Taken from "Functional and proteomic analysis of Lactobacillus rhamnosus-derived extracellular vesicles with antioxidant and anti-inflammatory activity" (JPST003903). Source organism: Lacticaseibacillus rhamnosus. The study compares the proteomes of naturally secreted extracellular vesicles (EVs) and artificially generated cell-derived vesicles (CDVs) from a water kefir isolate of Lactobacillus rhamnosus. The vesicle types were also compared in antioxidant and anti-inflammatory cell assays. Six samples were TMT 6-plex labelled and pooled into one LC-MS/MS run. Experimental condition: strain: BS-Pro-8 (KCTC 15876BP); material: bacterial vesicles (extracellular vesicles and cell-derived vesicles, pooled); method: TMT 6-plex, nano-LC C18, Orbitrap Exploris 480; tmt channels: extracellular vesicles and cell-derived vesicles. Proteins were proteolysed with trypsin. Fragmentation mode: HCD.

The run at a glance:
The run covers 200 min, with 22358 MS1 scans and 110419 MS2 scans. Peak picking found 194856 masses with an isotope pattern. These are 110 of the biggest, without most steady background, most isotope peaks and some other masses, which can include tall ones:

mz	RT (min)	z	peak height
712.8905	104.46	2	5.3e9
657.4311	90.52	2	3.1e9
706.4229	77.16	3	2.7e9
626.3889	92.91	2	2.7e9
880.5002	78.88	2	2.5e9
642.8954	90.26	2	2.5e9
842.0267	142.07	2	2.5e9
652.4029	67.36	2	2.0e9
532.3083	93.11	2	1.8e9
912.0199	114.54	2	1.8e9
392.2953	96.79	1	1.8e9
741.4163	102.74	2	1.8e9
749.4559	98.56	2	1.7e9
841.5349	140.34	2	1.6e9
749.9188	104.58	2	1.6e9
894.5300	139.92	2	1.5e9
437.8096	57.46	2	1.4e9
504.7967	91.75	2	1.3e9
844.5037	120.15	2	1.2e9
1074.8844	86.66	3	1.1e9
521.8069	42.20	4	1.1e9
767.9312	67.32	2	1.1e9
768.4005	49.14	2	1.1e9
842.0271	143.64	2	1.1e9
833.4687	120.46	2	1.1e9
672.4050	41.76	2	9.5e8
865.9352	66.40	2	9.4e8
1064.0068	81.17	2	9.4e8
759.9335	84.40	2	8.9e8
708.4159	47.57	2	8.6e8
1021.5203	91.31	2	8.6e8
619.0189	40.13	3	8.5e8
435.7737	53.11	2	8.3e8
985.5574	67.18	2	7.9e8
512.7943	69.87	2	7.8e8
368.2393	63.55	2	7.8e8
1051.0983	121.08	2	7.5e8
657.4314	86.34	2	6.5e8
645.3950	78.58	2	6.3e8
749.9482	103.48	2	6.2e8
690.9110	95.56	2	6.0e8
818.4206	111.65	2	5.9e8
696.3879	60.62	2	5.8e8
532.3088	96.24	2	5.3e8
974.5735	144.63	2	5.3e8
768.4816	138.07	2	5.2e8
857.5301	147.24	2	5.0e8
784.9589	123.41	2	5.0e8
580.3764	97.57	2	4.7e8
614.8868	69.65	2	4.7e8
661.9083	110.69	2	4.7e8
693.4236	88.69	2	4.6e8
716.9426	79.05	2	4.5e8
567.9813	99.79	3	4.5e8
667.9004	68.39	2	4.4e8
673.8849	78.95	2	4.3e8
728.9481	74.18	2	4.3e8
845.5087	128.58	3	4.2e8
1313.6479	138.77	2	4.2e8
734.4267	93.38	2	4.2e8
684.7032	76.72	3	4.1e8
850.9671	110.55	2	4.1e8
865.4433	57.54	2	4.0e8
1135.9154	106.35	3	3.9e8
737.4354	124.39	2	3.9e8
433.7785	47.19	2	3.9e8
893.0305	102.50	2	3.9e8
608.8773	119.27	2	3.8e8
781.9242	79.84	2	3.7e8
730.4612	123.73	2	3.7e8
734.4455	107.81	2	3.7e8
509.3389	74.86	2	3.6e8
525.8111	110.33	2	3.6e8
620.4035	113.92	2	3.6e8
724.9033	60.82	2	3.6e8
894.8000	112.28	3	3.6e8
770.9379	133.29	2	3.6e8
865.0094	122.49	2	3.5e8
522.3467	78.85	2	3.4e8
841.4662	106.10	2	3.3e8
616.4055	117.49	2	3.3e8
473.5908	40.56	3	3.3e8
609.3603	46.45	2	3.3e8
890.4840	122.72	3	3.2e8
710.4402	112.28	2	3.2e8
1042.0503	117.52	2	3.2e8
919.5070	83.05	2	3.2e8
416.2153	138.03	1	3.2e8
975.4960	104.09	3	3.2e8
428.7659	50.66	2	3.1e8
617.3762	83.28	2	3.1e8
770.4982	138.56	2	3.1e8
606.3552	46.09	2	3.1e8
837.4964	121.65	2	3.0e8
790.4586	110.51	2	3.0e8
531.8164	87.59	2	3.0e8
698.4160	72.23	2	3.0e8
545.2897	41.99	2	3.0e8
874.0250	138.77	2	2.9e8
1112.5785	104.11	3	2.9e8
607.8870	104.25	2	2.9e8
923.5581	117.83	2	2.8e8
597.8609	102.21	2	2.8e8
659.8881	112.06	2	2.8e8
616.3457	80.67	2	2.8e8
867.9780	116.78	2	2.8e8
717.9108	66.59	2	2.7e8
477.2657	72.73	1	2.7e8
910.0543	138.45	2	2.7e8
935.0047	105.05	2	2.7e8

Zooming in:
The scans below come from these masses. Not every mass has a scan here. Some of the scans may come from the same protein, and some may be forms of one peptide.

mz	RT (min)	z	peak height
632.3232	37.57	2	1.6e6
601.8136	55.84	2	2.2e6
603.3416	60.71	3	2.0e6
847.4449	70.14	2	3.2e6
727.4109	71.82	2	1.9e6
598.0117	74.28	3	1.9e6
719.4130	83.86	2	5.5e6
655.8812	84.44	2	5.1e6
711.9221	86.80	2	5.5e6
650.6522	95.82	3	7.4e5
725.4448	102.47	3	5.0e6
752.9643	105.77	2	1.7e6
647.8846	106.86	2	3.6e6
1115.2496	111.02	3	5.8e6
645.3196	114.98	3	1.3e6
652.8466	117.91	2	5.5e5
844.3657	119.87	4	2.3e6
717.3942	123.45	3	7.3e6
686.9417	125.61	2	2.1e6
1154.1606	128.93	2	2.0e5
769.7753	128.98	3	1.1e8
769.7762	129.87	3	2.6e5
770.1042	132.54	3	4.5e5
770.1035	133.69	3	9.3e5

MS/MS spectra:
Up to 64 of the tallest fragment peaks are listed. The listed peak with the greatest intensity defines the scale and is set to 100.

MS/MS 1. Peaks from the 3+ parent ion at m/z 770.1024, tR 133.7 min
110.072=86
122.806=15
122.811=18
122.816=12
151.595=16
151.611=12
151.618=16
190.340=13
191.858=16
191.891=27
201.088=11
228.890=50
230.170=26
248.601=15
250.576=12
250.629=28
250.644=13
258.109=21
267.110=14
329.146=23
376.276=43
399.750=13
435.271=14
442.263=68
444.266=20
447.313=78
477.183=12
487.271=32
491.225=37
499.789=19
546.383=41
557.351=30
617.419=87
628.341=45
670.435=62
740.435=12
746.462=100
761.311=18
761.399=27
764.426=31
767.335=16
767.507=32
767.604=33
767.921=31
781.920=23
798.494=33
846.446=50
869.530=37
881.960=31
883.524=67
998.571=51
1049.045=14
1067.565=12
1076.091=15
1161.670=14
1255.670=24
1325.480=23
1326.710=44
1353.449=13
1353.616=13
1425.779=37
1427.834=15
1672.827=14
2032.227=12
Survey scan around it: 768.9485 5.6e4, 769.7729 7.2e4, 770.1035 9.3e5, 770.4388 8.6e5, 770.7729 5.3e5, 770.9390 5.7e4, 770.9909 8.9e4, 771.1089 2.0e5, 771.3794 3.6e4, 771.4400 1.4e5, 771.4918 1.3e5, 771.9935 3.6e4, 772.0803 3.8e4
Fragment ions: 376.276 -> y1 +K(+229.16), 447.313 -> y2 +A, 546.383 -> y3 +V, 617.419 -> y4 +A, 746.462 -> y5 +E, 883.524 -> y6 +H, 442.263 -> y6²⁺, 444.266 -> b2 +(+229.16)-VD, 557.351 -> b3 +L, 670.435 -> b4 +I, 798.494 -> b5 +Q, 869.530 -> b6 +A, 998.571 -> b7 +E, 1255.670 -> b9 +QQ(+0.98), 1326.710 -> b10 +A, 1425.779 -> b11 +V, 781.920 -> b12²⁺ +H, 846.446 -> b13²⁺ +E, 881.960 -> b14²⁺ +A, 764.426 -> precursor-NH3³⁺, 201.088 -> internal-AE, 258.109 -> internal-EQ, 267.110 -> internal-HE, 329.146 -> internal-QAE, 110.072 -> Imm-H, 230.170 -> tag ion
Proposed peptides: {"(+229.16)-VDLIQAEQQ(+0.98)AVHEAVAK(+229.16)": 0.75, "(+229.16)-VDLIQAEQ(+0.98)QAVHEAVAK(+229.16)": 0.20}
Too few site-determining ions to place the modification firmly.

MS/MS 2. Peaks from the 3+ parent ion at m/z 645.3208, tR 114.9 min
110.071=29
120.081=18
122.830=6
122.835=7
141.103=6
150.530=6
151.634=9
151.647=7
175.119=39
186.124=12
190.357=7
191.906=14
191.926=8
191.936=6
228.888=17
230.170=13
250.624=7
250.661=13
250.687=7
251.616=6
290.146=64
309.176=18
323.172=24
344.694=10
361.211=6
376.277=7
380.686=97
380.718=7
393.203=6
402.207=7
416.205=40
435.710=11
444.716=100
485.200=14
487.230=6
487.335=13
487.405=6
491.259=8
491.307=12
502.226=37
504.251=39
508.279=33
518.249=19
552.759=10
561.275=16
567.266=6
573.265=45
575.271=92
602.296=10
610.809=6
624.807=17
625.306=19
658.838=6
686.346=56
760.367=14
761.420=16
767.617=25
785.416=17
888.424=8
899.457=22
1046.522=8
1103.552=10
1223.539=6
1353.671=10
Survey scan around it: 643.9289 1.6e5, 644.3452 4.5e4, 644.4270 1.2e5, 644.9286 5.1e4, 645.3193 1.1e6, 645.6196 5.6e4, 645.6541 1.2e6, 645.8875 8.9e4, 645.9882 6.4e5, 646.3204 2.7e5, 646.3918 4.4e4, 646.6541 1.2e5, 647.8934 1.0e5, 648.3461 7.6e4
Fragment ions: 175.119 -> y1 +R, 290.146 -> y2 +D, 502.226 -> y4 +PD, 251.616 -> y4²⁺, 573.265 -> y5 +A, 686.346 -> y6 +L, 785.416 -> y7 +V, 899.457 -> y8 +N, 1046.522 -> y9 +F, 1103.552 -> y10 +G, 361.211 -> b1 +(+229.16)-M, 508.279 -> b2 +F, 323.172 -> b3²⁺ +H, 760.367 -> b4 +D, 380.686 -> b4²⁺, 416.205 -> b5²⁺ +A, 888.424 -> b6 +G, 444.716 -> b6²⁺, 518.249 -> b7²⁺ +F, 575.271 -> b8²⁺ +N, 624.807 -> b9²⁺ +V, 485.200 -> y4-NH3, 435.710 -> b6-H2O²⁺, 110.071 -> Imm-H, 120.081 -> Imm-F, 230.170 -> tag ion, 625.306 -> b9²⁺ isotope
Proposed peptides: {"(+229.16)-MFHDAGFNVLAPDDR": 0.99}

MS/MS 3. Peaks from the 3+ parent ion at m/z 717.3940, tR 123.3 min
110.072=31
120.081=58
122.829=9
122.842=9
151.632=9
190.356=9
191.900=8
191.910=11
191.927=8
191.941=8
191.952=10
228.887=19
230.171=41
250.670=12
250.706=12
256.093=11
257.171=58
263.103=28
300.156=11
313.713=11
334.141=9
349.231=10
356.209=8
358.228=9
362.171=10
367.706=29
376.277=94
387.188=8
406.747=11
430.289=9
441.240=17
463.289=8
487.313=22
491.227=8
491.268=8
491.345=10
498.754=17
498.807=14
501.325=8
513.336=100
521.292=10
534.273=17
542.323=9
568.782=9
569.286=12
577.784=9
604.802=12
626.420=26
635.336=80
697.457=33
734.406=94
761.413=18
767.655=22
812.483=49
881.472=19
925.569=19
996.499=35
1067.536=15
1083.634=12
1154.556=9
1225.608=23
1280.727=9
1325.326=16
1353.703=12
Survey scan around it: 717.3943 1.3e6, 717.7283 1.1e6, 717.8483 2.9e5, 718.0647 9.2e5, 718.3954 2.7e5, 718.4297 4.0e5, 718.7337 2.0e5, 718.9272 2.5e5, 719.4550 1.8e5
Fragment ions: 376.277 -> y1 +K(+229.16), 513.336 -> y2 +H, 257.171 -> y2²⁺, 626.420 -> y3 +L, 313.713 -> y3²⁺, 697.457 -> y4 +A, 349.231 -> y4²⁺, 812.483 -> y5 +D, 406.747 -> y5²⁺, 925.569 -> y6 +I, 463.289 -> y6²⁺, 498.807 -> y7²⁺ +A, 1083.634 -> y8 +S, 542.323 -> y8²⁺, 358.228 -> b2 +(+229.16)-AG, 521.292 -> b3 +Y, 635.336 -> b4 +N, 734.406 -> b5 +V, 881.472 -> b6 +F, 996.499 -> b7 +D, 1067.536 -> b8 +A, 1225.608 -> b10 +SA, 263.103 -> internal-FD, 300.156 -> internal-AID, 334.141 -> internal-FDA, 362.171 -> internal-VFD, 387.188 -> internal-SAID, 110.072 -> Imm-H, 120.081 -> Imm-F, 230.171 -> tag ion
Proposed peptides: {"(+229.16)-AGYNVFDASAIDALHK(+229.16)": 0.99}

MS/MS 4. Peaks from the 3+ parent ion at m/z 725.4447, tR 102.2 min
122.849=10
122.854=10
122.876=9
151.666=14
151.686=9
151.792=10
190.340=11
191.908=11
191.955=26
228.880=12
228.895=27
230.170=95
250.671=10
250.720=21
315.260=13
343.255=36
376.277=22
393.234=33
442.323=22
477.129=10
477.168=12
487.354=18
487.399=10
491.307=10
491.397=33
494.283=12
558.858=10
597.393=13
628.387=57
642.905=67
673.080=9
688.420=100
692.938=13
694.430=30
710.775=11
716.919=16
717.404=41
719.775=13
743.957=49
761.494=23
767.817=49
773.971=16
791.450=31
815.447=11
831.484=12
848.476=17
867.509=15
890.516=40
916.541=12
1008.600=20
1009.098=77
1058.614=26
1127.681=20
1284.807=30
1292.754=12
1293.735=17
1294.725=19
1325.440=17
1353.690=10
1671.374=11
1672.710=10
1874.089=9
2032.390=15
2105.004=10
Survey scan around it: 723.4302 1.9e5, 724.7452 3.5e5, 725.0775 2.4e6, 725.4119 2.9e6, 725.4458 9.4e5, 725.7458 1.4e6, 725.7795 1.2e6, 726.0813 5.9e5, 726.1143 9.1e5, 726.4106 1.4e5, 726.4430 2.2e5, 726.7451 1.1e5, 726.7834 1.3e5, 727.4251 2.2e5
Fragment ions: 376.277 -> y1 +K(+229.16), 688.420 -> y4 +PTN, 558.858 -> y6²⁺ +AK(+229.16), 1284.807 -> y8 +PA, 642.905 -> y8²⁺, 773.971 -> y10²⁺ +YV, 831.484 -> y11²⁺ +D, 916.541 -> y13²⁺ +VA, 343.255 -> b1 +(+229.16)-L, 442.323 -> b2 +V, 628.387 -> b4 +AD, 791.450 -> b5 +Y, 890.516 -> b6 +V, 1058.614 -> b8 +PA, 743.957 -> b10²⁺ +AK(+229.16), 315.260 -> a1, 719.775 -> precursor-NH3³⁺, 597.393 -> internal-PAAK(+229.16), 230.170 -> tag ion
Proposed peptides: {"(+229.16)-LVADYVPAAK(+229.16)PTNK(+229.16)": 0.99}

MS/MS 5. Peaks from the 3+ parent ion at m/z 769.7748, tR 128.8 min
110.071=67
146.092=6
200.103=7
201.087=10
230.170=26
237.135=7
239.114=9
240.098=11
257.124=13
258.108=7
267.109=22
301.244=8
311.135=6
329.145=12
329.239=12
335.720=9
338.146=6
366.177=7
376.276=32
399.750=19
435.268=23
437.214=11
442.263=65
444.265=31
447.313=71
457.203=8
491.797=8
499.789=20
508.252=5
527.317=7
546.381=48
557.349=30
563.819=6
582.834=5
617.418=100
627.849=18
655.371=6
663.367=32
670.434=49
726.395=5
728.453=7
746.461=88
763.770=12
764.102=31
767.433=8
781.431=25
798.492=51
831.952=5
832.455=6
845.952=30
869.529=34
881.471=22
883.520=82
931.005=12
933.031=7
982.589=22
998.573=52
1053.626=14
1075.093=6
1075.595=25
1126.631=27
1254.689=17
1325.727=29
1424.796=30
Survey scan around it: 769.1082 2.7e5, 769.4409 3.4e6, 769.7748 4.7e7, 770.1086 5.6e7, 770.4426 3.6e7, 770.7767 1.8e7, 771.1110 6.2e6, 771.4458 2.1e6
Fragment ions: 376.276 -> y1 +K(+229.16), 447.313 -> y2 +A, 546.381 -> y3 +V, 617.418 -> y4 +A, 746.461 -> y5 +E, 883.520 -> y6 +H, 442.263 -> y6²⁺, 982.589 -> y7 +V, 491.797 -> y7²⁺, 1053.626 -> y8 +A, 527.317 -> y8²⁺, 655.371 -> y10²⁺ +QQ, 329.239 -> b1 +(+229.16)-V, 444.265 -> b2 +D, 557.349 -> b3 +L, 670.434 -> b4 +I, 798.492 -> b5 +Q, 869.529 -> b6 +A, 998.573 -> b7 +E, 1126.631 -> b8 +Q, 1254.689 -> b9 +Q, 1325.727 -> b10 +A, 1424.796 -> b11 +V, 781.431 -> b12²⁺ +H, 845.952 -> b13²⁺ +E, 881.471 -> b14²⁺ +A, 931.005 -> b15²⁺ +V, 728.453 -> y5-H2O, 582.834 -> y9-NH3²⁺, 301.244 -> a1, 763.770 -> precursor-H2O³⁺, 764.102 -> precursor-NH3³⁺, 200.103 -> internal-QA, 201.087 -> internal-AE, 237.135 -> internal-VH, 239.114 -> internal-HE-CO, 240.098 -> internal-EQ-H2O, 257.124 -> internal-QQ, 258.108 -> internal-EQ, 267.109 -> internal-HE, 311.135 -> internal-QAE-H2O, 329.145 -> internal-QAE, 338.146 -> internal-HEA, 366.177 -> internal-VHE, 437.214 -> internal-AVHE, 457.203 -> internal-QAEQ, 110.071 -> Imm-H, 230.170 -> tag ion
Proposed peptides: {"(+229.16)-VDLIQAEQQAVHEAVAK(+229.16)": 0.99}

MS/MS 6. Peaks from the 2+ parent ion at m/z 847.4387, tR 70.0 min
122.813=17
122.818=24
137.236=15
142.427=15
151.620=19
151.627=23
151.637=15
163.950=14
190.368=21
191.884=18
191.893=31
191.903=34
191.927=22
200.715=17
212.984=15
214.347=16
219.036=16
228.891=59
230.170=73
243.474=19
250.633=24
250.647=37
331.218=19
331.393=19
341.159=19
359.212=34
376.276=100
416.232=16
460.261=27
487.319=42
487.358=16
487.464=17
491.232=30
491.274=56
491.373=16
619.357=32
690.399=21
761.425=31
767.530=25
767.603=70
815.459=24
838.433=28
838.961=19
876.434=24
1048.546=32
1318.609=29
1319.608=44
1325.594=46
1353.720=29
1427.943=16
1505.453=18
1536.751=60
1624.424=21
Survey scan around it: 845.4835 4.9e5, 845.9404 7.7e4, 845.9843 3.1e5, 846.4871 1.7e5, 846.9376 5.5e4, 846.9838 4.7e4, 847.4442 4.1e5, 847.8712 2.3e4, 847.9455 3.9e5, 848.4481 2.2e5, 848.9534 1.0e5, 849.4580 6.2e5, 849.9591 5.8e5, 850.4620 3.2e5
Fragment ions: 376.276 -> y1 +K(+229.16), 619.357 -> y4 +AGD, 690.399 -> y5 +A, 1048.546 -> y8 +TEQ, 359.212 -> b1 +(+229.16)-E, 460.261 -> b2 +T, 876.434 -> b5 +WTE, 1318.609 -> b10, 331.218 -> a1, 838.433 -> precursor-H2O²⁺, 230.170 -> tag ion, 1319.608 -> b10 isotope
Proposed peptides: {"(+229.16)-ETWTEQAAGDK(+229.16)": 0.90}

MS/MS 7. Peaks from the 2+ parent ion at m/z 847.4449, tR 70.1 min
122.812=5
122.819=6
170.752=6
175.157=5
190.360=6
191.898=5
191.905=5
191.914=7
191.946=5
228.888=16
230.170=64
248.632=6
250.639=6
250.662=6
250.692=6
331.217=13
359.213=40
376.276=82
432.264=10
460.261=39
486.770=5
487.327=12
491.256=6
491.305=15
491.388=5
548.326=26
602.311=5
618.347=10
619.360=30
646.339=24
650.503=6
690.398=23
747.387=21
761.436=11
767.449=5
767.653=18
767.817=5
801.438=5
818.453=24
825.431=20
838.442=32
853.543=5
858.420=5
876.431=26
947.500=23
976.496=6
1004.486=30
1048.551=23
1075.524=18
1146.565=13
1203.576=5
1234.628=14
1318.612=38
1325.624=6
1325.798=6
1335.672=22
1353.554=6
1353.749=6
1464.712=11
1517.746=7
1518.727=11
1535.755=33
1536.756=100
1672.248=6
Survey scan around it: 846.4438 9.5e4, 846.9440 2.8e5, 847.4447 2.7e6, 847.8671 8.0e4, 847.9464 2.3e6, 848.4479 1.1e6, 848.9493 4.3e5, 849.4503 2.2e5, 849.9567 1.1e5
Same precursor as scan 6 and at about the same time. Recurring here: that scan's b1, b2, b5, b10, y1, y4, y5 and y8.
Fragment ions: 376.276 -> y1 +K(+229.16), 491.305 -> y2 +D, 548.326 -> y3 +G, 619.360 -> y4 +A, 690.398 -> y5 +A, 818.453 -> y6 +Q, 947.500 -> y7 +E, 1048.551 -> y8 +T, 1234.628 -> y9 +W, 1335.672 -> y10 +T, 359.213 -> b1 +(+229.16)-E, 460.261 -> b2 +T, 646.339 -> b3 +W, 747.387 -> b4 +T, 876.431 -> b5 +E, 1004.486 -> b6 +Q, 1075.524 -> b7 +A, 1146.565 -> b8 +A, 1203.576 -> b9 +G, 1318.612 -> b10 +D, 801.438 -> y6-NH3, 858.420 -> b5-H2O, 331.217 -> a1, 432.264 -> a2, 618.347 -> a3, 976.496 -> a6, 838.442 -> precursor-H2O²⁺, 230.170 -> tag ion
Proposed peptides: {"(+229.16)-ETWTEQAAGDK(+229.16)": 0.99}

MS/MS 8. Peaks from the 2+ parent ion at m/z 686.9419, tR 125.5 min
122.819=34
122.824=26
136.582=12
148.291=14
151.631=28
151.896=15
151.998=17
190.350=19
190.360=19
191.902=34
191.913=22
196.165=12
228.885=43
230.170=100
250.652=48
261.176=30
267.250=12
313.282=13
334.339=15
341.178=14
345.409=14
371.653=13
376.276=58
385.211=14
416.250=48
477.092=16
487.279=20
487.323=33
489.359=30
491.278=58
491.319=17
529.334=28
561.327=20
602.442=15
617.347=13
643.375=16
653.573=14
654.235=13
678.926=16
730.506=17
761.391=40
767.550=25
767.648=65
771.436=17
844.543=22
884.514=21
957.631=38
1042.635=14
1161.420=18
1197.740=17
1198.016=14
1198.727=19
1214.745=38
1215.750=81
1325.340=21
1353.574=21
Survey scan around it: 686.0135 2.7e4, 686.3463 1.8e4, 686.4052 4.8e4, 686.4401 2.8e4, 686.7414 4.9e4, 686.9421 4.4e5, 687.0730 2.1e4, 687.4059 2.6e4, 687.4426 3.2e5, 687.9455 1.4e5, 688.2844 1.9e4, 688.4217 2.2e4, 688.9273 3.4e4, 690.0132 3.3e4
Fragment ions: 376.276 -> y1 +K(+229.16), 489.359 -> y2 +I, 602.442 -> y3 +I, 730.506 -> y4 +Q, 844.543 -> y5 +N, 957.631 -> y6 +I, 416.250 -> b1 +(+229.16)-W, 529.334 -> b2 +I, 643.375 -> b3 +N, 771.436 -> b4 +Q, 884.514 -> b5 +I, 230.170 -> tag ion
Proposed peptides: {"(+229.16)-WINQIIK(+229.16)": 0.99}

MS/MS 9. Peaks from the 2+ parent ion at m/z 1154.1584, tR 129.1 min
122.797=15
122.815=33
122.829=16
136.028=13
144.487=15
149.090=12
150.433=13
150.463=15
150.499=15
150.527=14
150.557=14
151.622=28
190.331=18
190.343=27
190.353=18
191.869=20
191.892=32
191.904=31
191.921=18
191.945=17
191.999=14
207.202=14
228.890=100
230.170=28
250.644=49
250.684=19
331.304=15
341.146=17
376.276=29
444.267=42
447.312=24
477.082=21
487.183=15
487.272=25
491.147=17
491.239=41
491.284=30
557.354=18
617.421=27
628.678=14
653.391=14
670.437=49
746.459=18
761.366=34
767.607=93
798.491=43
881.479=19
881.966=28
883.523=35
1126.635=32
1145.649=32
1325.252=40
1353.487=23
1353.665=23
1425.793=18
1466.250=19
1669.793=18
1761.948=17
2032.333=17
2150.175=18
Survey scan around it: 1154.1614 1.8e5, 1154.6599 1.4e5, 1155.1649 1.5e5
The same neutral mass as scan 5, in a different charge state and at about the same time. The peaks in common include that scan's b5, b8, b14²⁺, y1, y2, y4, y5 and y6.
Fragment ions: 376.276 -> y1 +K(+229.16), 447.312 -> y2 +A, 617.421 -> y4 +AV, 746.459 -> y5 +E, 883.523 -> y6 +H, 444.267 -> b2 +(+229.16)-VD, 557.354 -> b3 +L, 670.437 -> b4 +I, 798.491 -> b5 +Q, 1126.635 -> b8 +AEQ, 1761.948 -> b14, 881.479 -> b14²⁺, 1145.649 -> precursor-NH3²⁺, 230.170 -> tag ion
Proposed peptides: {"(+229.16)-VDLIQAEQQAVHEAVAK(+229.16)": 0.99}

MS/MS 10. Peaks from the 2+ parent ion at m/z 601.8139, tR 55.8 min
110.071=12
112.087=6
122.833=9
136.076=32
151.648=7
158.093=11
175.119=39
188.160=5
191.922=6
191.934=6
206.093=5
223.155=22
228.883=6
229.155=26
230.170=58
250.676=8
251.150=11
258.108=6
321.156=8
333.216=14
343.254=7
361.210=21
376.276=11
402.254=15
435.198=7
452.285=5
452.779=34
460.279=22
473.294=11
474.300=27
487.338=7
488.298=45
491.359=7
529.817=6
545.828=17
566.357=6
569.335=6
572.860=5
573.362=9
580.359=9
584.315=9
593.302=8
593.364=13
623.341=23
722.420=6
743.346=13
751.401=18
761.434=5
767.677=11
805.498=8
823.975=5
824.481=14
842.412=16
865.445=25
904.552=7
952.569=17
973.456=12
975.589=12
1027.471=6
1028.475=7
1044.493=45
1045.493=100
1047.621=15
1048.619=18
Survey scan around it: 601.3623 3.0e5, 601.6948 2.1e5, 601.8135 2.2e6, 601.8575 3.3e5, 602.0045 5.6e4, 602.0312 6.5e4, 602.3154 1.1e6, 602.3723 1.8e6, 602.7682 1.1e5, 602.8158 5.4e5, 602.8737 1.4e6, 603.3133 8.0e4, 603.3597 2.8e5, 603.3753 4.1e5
Fragment ions: 175.119 -> y1 +R, 743.346 -> y5, 842.412 -> y6 +V, 361.210 -> b1 +(+229.16)-M, 460.279 -> b2 +V, 623.341 -> b3 +Y, 751.401 -> b4 +Q, 865.445 -> b5 +N, 158.093 -> y1-NH3, 321.156 -> y2-NH3, 435.198 -> y3-NH3, 333.216 -> a1, 593.302 -> precursor-NH3²⁺, 112.087 -> Imm-R-NH3, 136.076 -> Imm-Y, 230.170 -> tag ion
Proposed peptides: {"(+229.16)-MVYQNYR": 0.99}

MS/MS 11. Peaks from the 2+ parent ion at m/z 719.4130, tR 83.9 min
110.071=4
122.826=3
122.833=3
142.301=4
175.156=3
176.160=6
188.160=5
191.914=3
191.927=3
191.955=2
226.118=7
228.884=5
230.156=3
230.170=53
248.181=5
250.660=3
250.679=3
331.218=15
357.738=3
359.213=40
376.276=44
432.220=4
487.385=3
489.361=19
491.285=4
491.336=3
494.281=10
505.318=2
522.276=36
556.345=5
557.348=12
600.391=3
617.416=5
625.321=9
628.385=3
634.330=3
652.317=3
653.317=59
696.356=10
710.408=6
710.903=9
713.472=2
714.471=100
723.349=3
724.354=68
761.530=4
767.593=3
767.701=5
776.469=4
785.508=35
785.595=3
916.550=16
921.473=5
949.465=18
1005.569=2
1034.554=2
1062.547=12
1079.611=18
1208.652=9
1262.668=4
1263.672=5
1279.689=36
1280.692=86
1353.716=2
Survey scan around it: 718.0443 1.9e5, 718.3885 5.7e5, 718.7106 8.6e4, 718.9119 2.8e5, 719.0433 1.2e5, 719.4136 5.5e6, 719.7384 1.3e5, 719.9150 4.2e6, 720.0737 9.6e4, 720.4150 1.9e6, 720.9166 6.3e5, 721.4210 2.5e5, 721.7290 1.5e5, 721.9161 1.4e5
Fragment ions: 376.276 -> y1 +K(+229.16), 489.361 -> y2 +I, 617.416 -> y3 +Q, 714.471 -> y4 +P, 357.738 -> y4²⁺, 785.508 -> y5 +A, 916.550 -> y6 +M, 1079.611 -> y7 +Y, 359.213 -> b1 +(+229.16)-E, 522.276 -> b2 +Y, 653.317 -> b3 +M, 724.354 -> b4 +A, 949.465 -> b6 +PQ, 1062.547 -> b7 +I, 600.391 -> y3-NH3, 331.218 -> a1, 494.281 -> a2, 625.321 -> a3, 696.356 -> a4, 921.473 -> a6, 1034.554 -> a7, 710.408 -> precursor-H2O²⁺, 710.903 -> precursor-NH3²⁺, 226.118 -> internal-PQ, 230.170 -> tag ion
Proposed peptides: {"(+229.16)-EYMAPQIK(+229.16)": 0.99}

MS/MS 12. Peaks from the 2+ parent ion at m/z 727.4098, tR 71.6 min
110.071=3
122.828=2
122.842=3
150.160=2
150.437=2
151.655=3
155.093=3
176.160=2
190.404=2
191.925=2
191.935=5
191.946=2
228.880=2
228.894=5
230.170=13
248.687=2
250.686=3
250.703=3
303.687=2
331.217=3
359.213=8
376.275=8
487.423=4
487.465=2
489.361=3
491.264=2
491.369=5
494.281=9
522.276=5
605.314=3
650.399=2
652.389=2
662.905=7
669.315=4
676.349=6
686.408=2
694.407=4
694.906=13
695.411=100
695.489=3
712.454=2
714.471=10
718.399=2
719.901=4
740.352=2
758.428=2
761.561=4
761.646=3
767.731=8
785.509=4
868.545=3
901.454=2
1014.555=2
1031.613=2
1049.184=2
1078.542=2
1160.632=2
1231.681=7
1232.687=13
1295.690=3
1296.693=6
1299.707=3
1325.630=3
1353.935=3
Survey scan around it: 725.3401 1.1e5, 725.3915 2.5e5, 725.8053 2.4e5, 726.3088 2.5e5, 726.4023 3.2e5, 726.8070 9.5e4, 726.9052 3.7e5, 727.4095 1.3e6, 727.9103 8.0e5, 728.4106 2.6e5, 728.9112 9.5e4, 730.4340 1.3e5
Compared with scan 11, this peptide measures about 15.99 Da heavier. Recurring here: that scan's b1, b2, y1, y2, y4 and y5. Moved by the same mass: that scan's b3 to 669.315, b4 to 740.352, b7 to 1078.542.
Fragment ions: 376.275 -> y1 +K(+229.16), 489.361 -> y2 +I, 714.471 -> y4 +PQ, 785.509 -> y5 +A, 359.213 -> b1 +(+229.16)-E, 522.276 -> b2 +Y, 669.315 -> b3 +M(+15.99), 740.352 -> b4 +A, 1078.542 -> b7 +PQI, 868.545 -> y6-CH4SO, 1031.613 -> y7-CH4SO, 605.314 -> b3-CH4SO, 676.349 -> b4-CH4SO, 331.217 -> a1, 494.281 -> a2, 695.411 -> precursor-CH4SO²⁺, 718.399 -> precursor-H2O²⁺, 230.170 -> tag ion
Proposed peptides: {"(+229.16)-EYM(+15.99)APQIK(+229.16)": 0.99}

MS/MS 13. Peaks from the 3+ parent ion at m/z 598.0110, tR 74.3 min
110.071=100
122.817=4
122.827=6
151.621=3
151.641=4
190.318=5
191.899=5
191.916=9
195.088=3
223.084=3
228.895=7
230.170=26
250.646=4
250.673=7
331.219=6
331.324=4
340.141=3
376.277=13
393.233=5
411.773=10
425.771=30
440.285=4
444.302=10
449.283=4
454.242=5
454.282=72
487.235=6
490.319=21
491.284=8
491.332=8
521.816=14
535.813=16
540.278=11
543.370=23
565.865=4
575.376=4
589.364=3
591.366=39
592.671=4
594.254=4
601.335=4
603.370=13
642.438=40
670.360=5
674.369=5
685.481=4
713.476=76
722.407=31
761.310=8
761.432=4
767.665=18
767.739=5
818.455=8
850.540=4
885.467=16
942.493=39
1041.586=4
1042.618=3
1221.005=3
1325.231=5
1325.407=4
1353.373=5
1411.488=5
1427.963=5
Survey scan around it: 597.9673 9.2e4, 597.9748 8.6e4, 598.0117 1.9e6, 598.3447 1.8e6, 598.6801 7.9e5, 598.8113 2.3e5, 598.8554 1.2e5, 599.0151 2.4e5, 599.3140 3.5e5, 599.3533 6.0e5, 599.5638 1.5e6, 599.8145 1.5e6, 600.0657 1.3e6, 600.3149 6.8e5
Fragment ions: 376.277 -> y1 +K(+229.16), 490.319 -> y2 +N, 591.366 -> y3 +T, 722.407 -> y4 +M, 885.467 -> y5 +Y, 942.493 -> y6 +G, 540.278 -> y7²⁺ +H, 331.219 -> b1 +(+229.16)-T, 444.302 -> b2 +I, 543.370 -> b3 +V, 642.438 -> b4 +V, 713.476 -> b5 +A, 850.540 -> b6 +H, 425.771 -> b6²⁺, 454.282 -> b7²⁺ +G, 535.813 -> b8²⁺ +Y, 601.335 -> b9²⁺ +M, 685.481 -> a5, 195.088 -> internal-HG, 110.071 -> Imm-H, 230.170 -> tag ion
Proposed peptides: {"(+229.16)-TIVVAHGYMTNK(+229.16)": 0.99}

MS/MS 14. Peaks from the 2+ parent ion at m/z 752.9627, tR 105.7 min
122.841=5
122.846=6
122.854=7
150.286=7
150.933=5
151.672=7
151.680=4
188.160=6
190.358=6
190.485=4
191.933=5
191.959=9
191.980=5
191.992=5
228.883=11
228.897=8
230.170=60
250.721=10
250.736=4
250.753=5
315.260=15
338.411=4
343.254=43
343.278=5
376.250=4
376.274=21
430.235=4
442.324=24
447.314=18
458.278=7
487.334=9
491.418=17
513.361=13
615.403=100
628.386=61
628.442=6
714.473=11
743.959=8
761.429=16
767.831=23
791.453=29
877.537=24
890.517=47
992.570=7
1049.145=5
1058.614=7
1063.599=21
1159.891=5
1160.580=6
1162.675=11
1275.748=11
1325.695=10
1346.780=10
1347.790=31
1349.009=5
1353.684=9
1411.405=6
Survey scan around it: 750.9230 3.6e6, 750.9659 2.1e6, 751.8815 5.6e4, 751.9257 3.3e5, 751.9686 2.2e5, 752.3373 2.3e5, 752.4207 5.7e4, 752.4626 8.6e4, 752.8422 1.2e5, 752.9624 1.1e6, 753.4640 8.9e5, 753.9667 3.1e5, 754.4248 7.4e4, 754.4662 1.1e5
Relative to scan 4, this peptide measures about 669.40 Da lighter. Recurring here: that scan's b1, b2, b4, b5, b6, b8 and y1. Shifted by that mass: scan 4's y8 to 615.403 (y4 here).
Fragment ions: 376.274 -> y1 +K(+229.16), 447.314 -> y2 +A, 615.403 -> y4 +PA, 714.473 -> y5 +V, 877.537 -> y6 +Y, 992.570 -> y7 +D, 1063.599 -> y8 +A, 1162.675 -> y9 +V, 343.254 -> b1 +(+229.16)-L, 442.324 -> b2 +V, 513.361 -> b3 +A, 628.386 -> b4 +D, 791.453 -> b5 +Y, 890.517 -> b6 +V, 1058.614 -> b8 +PA, 315.260 -> a1, 743.959 -> precursor-H2O²⁺, 230.170 -> tag ion
Proposed peptides: {"(+229.16)-LVADYVPAAK(+229.16)": 0.99}

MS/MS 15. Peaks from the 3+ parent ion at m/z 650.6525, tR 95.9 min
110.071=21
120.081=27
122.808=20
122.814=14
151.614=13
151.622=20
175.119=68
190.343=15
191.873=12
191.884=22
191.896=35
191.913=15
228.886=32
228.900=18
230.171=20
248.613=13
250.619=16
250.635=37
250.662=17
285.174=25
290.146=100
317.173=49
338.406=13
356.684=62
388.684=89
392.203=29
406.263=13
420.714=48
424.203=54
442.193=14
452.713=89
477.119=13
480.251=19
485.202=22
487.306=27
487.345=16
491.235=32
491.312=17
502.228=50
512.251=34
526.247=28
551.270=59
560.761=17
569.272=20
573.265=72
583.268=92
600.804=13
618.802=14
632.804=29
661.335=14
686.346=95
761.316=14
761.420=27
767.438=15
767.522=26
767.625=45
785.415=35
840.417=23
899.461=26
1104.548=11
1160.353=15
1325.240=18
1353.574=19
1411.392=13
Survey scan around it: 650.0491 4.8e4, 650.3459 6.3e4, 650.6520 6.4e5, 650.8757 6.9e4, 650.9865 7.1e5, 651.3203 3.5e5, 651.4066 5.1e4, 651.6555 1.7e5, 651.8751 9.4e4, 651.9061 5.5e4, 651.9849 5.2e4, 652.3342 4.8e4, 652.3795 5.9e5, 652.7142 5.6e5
Against scan 2, the neutral mass is about 16.00 Da heavier. The peaks in common include that scan's y1, y2, y4, y5, y6, y7 and y8. Moved by the same mass, divided by the ion's charge: scan 2's b4²⁺ to 388.684, b5²⁺ to 424.203, b6²⁺ to 452.713, b7²⁺ to 526.247, b8²⁺ to 583.268.
Fragment ions: 175.119 -> y1 +R, 290.146 -> y2 +D, 502.228 -> y4 +PD, 573.265 -> y5 +A, 686.346 -> y6 +L, 785.415 -> y7 +V, 899.461 -> y8 +N, 661.335 -> b3 +(+229.16)-M(+15.99)FH, 388.684 -> b4²⁺ +D, 424.203 -> b5²⁺ +A, 452.713 -> b6²⁺ +G, 526.247 -> b7²⁺ +F, 583.268 -> b8²⁺ +N, 632.804 -> b9²⁺ +V, 485.202 -> y4-NH3, 840.417 -> b6-CH4SO, 110.071 -> Imm-H, 120.081 -> Imm-F, 230.171 -> tag ion
Proposed peptides: {"(+229.16)-M(+15.99)FHDAGFNVLAPDDR": 0.99}

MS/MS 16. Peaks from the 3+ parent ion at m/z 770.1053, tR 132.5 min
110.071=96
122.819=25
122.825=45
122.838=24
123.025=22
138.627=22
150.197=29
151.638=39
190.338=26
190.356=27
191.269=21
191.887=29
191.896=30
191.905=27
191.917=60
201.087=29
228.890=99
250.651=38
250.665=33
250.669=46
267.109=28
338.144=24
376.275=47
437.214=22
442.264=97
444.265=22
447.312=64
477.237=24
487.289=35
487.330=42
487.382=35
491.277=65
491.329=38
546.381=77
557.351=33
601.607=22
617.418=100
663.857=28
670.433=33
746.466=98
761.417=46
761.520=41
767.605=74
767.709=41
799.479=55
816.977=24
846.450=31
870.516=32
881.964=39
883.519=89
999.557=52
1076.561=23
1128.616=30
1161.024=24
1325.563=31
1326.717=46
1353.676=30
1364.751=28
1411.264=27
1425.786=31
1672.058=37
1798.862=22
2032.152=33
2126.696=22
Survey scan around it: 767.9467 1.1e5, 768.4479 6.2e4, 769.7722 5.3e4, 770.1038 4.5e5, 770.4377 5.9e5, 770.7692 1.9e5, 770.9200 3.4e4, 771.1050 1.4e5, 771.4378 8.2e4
Relative to scan 5, the neutral mass is about 0.99 Da heavier. Shared peaks include that scan's b4, y1, y2, y3, y4, y5, y6 and y6²⁺. Moved by the same mass: scan 5's b5 to 799.479, b6 to 870.516, b7 to 999.557, b10 to 1326.717, b11 to 1425.786.
Fragment ions: 376.275 -> y1 +K(+229.16), 447.312 -> y2 +A, 546.381 -> y3 +V, 617.418 -> y4 +A, 746.466 -> y5 +E, 883.519 -> y6 +H, 442.264 -> y6²⁺, 444.265 -> b2 +(+229.16)-VD, 557.351 -> b3 +L, 670.433 -> b4 +I, 799.479 -> b5 +Q(+0.98), 870.516 -> b6 +A, 999.557 -> b7 +E, 1326.717 -> b10 +QQA, 1425.786 -> b11 +V, 846.450 -> b13²⁺ +HE, 881.964 -> b14²⁺ +A, 338.144 -> internal-HEA, 437.214 -> internal-AVHE, 110.071 -> Imm-H
Proposed peptides: {"(+229.16)-VDLIQ(+0.98)AEQQAVHEAVAK(+229.16)": 0.99}

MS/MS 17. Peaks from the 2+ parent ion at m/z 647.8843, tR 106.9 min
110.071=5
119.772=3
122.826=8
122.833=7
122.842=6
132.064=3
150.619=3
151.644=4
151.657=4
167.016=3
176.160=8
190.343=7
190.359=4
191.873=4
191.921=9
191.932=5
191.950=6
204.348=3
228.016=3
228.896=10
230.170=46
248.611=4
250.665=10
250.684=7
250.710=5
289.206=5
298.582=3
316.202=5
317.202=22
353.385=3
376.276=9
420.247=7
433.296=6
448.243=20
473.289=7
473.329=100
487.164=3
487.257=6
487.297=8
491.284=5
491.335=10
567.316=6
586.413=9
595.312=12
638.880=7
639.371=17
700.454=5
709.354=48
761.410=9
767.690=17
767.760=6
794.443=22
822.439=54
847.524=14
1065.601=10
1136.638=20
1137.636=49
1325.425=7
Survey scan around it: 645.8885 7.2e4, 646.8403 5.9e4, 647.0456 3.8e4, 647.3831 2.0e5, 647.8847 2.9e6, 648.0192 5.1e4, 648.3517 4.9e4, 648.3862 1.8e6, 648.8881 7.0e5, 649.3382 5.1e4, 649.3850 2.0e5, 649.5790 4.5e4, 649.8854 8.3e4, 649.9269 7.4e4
Fragment ions: 376.276 -> y1 +K(+229.16), 473.329 -> y2 +P, 586.413 -> y3 +I, 700.454 -> y4 +N, 847.524 -> y5 +F, 317.202 -> b1 +(+229.16)-S, 448.243 -> b2 +M, 595.312 -> b3 +F, 709.354 -> b4 +N, 822.439 -> b5 +I, 289.206 -> a1, 420.247 -> a2, 567.316 -> a3, 794.443 -> a5, 638.880 -> precursor-H2O²⁺, 639.371 -> precursor-NH3²⁺, 230.170 -> tag ion
Proposed peptides: {"(+229.16)-SMFNIPK(+229.16)": 0.99}

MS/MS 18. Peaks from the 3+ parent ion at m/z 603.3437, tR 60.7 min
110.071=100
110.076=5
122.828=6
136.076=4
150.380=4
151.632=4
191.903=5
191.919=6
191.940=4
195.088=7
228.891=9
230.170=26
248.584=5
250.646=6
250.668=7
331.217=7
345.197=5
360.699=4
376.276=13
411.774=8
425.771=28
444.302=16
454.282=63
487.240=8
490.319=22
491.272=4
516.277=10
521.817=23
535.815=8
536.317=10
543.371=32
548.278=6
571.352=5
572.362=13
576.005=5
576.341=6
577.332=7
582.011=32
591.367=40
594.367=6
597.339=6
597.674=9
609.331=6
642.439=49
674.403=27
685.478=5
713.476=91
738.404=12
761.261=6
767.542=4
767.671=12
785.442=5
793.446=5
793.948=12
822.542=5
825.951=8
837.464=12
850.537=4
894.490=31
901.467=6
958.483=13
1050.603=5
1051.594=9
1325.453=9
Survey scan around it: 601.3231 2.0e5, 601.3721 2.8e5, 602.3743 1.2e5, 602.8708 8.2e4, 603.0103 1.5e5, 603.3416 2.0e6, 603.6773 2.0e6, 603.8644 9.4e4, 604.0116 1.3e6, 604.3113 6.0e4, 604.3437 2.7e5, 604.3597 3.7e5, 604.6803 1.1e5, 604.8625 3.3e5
Relative to scan 13, the neutral mass is about 16.00 Da heavier. Recurring here: scan 13's b5, b6, b6²⁺, b7²⁺, b8²⁺, y1, y2 and y3. Shifted by that mass, divided by the ion's charge: that scan's b9²⁺ to 609.331, y4 to 738.404, y5 to 901.467, y6 to 958.483, y7²⁺ to 548.278.
Fragment ions: 376.276 -> y1 +K(+229.16), 490.319 -> y2 +N, 591.367 -> y3 +T, 738.404 -> y4 +M(+15.99), 901.467 -> y5 +Y, 958.483 -> y6 +G, 548.278 -> y7²⁺ +H, 331.217 -> b1 +(+229.16)-T, 444.302 -> b2 +I, 543.371 -> b3 +V, 642.439 -> b4 +V, 713.476 -> b5 +A, 850.537 -> b6 +H, 425.771 -> b6²⁺, 454.282 -> b7²⁺ +G, 535.815 -> b8²⁺ +Y, 609.331 -> b9²⁺ +M(+15.99), 674.403 -> y4-CH4SO, 360.699 -> y4-H2O²⁺, 837.464 -> y5-CH4SO, 894.490 -> y6-CH4SO, 516.277 -> y7-CH4SO²⁺, 685.478 -> a5, 822.542 -> a6, 582.011 -> precursor-CH4SO³⁺, 597.339 -> precursor-H2O³⁺, 195.088 -> internal-HG, 110.071 -> Imm-H, 136.076 -> Imm-Y, 230.170 -> tag ion, 536.317 -> b8²⁺ isotope, 597.674 -> precursor-H2O³⁺ isotope
Proposed peptides: {"(+229.16)-TIVVAHGYM(+15.99)TNK(+229.16)": 0.99}

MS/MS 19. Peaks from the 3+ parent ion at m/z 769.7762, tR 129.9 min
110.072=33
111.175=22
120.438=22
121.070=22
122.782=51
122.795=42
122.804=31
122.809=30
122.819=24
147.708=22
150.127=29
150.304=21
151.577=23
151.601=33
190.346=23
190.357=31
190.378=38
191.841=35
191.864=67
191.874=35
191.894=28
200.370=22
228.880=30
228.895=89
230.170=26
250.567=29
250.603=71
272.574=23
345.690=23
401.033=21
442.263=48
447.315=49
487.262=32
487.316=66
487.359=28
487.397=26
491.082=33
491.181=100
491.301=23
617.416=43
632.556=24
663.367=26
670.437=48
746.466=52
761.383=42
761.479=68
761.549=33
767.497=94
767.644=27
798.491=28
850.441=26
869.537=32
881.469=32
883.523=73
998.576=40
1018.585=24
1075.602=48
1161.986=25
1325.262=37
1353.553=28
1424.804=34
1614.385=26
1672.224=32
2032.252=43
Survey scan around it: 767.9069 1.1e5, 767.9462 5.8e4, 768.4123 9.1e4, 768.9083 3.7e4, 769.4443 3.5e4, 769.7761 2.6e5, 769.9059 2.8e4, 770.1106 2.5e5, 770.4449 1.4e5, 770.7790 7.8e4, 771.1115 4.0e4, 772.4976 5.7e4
The same precursor as scan 5. The peaks in common include that scan's b7, b11, b14²⁺, y2, y4, y5, y6 and y6²⁺.
Fragment ions: 447.315 -> y2 +AK(+229.16), 617.416 -> y4 +AV, 746.466 -> y5 +E, 883.523 -> y6 +H, 442.263 -> y6²⁺, 670.437 -> b4, 798.491 -> b5 +Q, 869.537 -> b6 +A, 998.576 -> b7 +E, 1424.804 -> b11, 881.469 -> b14²⁺ +HEA, 110.072 -> Imm-H, 230.170 -> tag ion
Proposed peptides: {"(+229.16)-VDLIQAEQQAVHEAVAK(+229.16)": 0.99}

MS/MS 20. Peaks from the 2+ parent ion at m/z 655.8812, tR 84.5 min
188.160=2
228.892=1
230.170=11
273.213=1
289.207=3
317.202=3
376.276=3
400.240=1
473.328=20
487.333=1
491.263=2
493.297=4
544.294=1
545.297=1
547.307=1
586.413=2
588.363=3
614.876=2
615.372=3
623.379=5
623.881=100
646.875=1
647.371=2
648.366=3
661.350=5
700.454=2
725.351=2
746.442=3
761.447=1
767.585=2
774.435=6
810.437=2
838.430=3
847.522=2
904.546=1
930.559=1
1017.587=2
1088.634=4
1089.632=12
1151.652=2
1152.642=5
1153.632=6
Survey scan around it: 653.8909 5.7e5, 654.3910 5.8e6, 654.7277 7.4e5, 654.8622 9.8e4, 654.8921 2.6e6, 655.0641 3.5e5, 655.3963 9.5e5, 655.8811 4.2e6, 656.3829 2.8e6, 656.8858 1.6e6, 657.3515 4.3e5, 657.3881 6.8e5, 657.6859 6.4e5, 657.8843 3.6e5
Compared with scan 17, the neutral mass is about 15.99 Da heavier. Recurring here: scan 17's b1, y1, y2, y3, y4 and y5. Moved by the same mass: that scan's b4 to 725.351, b5 to 838.430.
Fragment ions: 376.276 -> y1 +K(+229.16), 473.328 -> y2 +P, 586.413 -> y3 +I, 700.454 -> y4 +N, 847.522 -> y5 +F, 317.202 -> b1 +(+229.16)-S, 725.351 -> b4 +M(+15.99)FN, 838.430 -> b5 +I, 930.559 -> y6-CH4SO, 400.240 -> b2-CH4SO, 547.307 -> b3-CH4SO, 661.350 -> b4-CH4SO, 774.435 -> b5-CH4SO, 289.207 -> a1, 810.437 -> a5, 623.881 -> precursor-CH4SO²⁺, 646.875 -> precursor-H2O²⁺, 647.371 -> precursor-NH3²⁺, 230.170 -> tag ion
Proposed peptides: {"(+229.16)-SM(+15.99)FNIPK(+229.16)": 0.99}

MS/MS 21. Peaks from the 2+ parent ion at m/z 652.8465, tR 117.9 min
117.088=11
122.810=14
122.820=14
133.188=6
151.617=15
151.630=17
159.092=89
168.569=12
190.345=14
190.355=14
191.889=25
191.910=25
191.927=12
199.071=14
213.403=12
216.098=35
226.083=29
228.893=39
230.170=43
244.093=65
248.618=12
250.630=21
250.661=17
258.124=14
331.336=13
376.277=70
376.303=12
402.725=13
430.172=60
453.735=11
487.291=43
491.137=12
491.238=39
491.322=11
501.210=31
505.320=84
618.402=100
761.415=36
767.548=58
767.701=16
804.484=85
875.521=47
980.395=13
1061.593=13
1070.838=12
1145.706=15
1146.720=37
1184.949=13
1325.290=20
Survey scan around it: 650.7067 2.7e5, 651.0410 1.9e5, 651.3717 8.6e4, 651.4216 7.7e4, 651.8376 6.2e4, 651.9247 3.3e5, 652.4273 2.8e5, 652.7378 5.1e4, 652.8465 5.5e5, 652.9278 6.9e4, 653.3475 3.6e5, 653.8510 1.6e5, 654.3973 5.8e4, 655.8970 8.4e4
Fragment ions: 376.277 -> y1 +K(+229.16), 505.320 -> y2 +E, 618.402 -> y3 +L, 804.484 -> y4 +W, 875.521 -> y5 +A, 1061.593 -> y6 +W, 244.093 -> b2 +NE, 430.172 -> b3 +W, 501.210 -> b4 +A, 226.083 -> b2-H2O, 216.098 -> a2, 258.124 -> internal-WA, 159.092 -> Imm-W, 230.170 -> tag ion
Proposed peptides: {"NEWAWLEK(+229.16)": 0.99}

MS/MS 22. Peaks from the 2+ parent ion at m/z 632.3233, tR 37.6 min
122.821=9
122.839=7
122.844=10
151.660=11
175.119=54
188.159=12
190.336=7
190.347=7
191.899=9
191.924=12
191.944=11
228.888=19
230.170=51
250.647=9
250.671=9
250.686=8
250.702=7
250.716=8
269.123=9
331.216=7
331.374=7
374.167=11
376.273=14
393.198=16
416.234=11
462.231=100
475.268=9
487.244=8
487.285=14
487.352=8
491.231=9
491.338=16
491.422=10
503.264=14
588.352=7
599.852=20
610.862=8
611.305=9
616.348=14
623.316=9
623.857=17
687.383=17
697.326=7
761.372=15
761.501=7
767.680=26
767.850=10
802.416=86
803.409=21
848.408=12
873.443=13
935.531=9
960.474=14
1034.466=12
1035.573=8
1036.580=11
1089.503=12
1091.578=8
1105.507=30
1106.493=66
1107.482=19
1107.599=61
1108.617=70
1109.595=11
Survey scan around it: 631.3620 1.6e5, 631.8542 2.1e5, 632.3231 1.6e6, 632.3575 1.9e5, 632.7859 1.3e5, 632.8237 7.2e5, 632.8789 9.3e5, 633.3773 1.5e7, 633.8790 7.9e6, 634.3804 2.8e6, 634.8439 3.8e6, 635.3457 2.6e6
Fragment ions: 175.119 -> y1 +R, 462.231 -> y4 +ASE, 761.372 -> y7 +LAD, 848.408 -> y8 +S, 416.234 -> b2 +(+229.16)-GE, 503.264 -> b3 +S, 616.348 -> b4 +L, 687.383 -> b5 +A, 802.416 -> b6 +D, 873.443 -> b7 +A, 960.474 -> b8 +S, 374.167 -> y3-NH3, 475.268 -> a3, 588.352 -> a4, 623.316 -> precursor-H2O²⁺, 230.170 -> tag ion
Proposed peptides: {"(+229.16)-GESLADASER": 0.99}

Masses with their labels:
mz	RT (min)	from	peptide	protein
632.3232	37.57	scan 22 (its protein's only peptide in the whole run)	(+229.16)-GESLADASER	gpmA (rests on one peptide)
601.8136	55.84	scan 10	(+229.16)-MVYQNYR	Alpha/beta hydrolase (A0AAP7FYW5)
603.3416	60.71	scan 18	(+229.16)-TIVVAHGYM(+15.99)TNK(+229.16)	Alpha/beta hydrolase (A0AAP7FYW5)
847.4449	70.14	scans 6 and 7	(+229.16)-ETWTEQAAGDK(+229.16)	Alpha/beta hydrolase (A0AAP7FYW5)
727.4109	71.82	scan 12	(+229.16)-EYM(+15.99)APQIK(+229.16)	Alpha/beta hydrolase (A0AAP7FYW5)
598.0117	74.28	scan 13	(+229.16)-TIVVAHGYMTNK(+229.16)	Alpha/beta hydrolase (A0AAP7FYW5)
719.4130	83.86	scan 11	(+229.16)-EYMAPQIK(+229.16)	Alpha/beta hydrolase (A0AAP7FYW5)
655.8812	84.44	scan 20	(+229.16)-SM(+15.99)FNIPK(+229.16)	Alpha/beta hydrolase (A0AAP7FYW5)
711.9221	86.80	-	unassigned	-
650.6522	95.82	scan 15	(+229.16)-M(+15.99)FHDAGFNVLAPDDR	Alpha/beta hydrolase (A0AAP7FYW5)
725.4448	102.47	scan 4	(+229.16)-LVADYVPAAK(+229.16)PTNK(+229.16)	Alpha/beta hydrolase (A0AAP7FYW5)
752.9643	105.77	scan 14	(+229.16)-LVADYVPAAK(+229.16)	Alpha/beta hydrolase (A0AAP7FYW5)
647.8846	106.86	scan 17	(+229.16)-SMFNIPK(+229.16)	Alpha/beta hydrolase (A0AAP7FYW5)
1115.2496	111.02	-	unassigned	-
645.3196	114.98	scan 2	(+229.16)-MFHDAGFNVLAPDDR	Alpha/beta hydrolase (A0AAP7FYW5)
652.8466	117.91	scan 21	NEWAWLEK(+229.16)	Aminopeptidase (A0AAX0K401)
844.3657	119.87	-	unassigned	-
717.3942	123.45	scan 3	(+229.16)-AGYNVFDASAIDALHK(+229.16)	Alpha/beta hydrolase (A0AAP7FYW5)
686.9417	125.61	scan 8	(+229.16)-WINQIIK(+229.16)	Alpha/beta hydrolase (A0AAP7FYW5)
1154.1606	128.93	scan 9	(+229.16)-VDLIQAEQQAVHEAVAK(+229.16)	Aminopeptidase (A0AAX0K401)
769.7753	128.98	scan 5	(+229.16)-VDLIQAEQQAVHEAVAK(+229.16)	Aminopeptidase (A0AAX0K401)
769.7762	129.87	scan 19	(+229.16)-VDLIQAEQQAVHEAVAK(+229.16)	Aminopeptidase (A0AAX0K401)
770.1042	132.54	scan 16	(+229.16)-VDLIQ(+0.98)AEQQAVHEAVAK(+229.16)	Aminopeptidase (A0AAX0K401)
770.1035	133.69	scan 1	(+229.16)-VDLIQAEQQ(+0.98)AVHEAVAK(+229.16) (site uncertain)	Aminopeptidase (A0AAX0K401)

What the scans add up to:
- Scans 1, 5, 9, 16, 19 and 21: 2 peptides of Aminopeptidase (BWR10_02515, A0AAX0K401). These scans cover residues 762-769 and 825-841 of its 844 residues.
- Scans 2, 3, 4, 6, 7, 8, 10, 11, 12, 13, 14, 15, 17, 18 and 20: 10 peptides of Alpha/beta hydrolase (BWR10_03460, A0AAP7FYW5). These scans cover residues 64-74, 77-125, 148-154, 208-214, 229-244 and 264-270 of its 310 residues.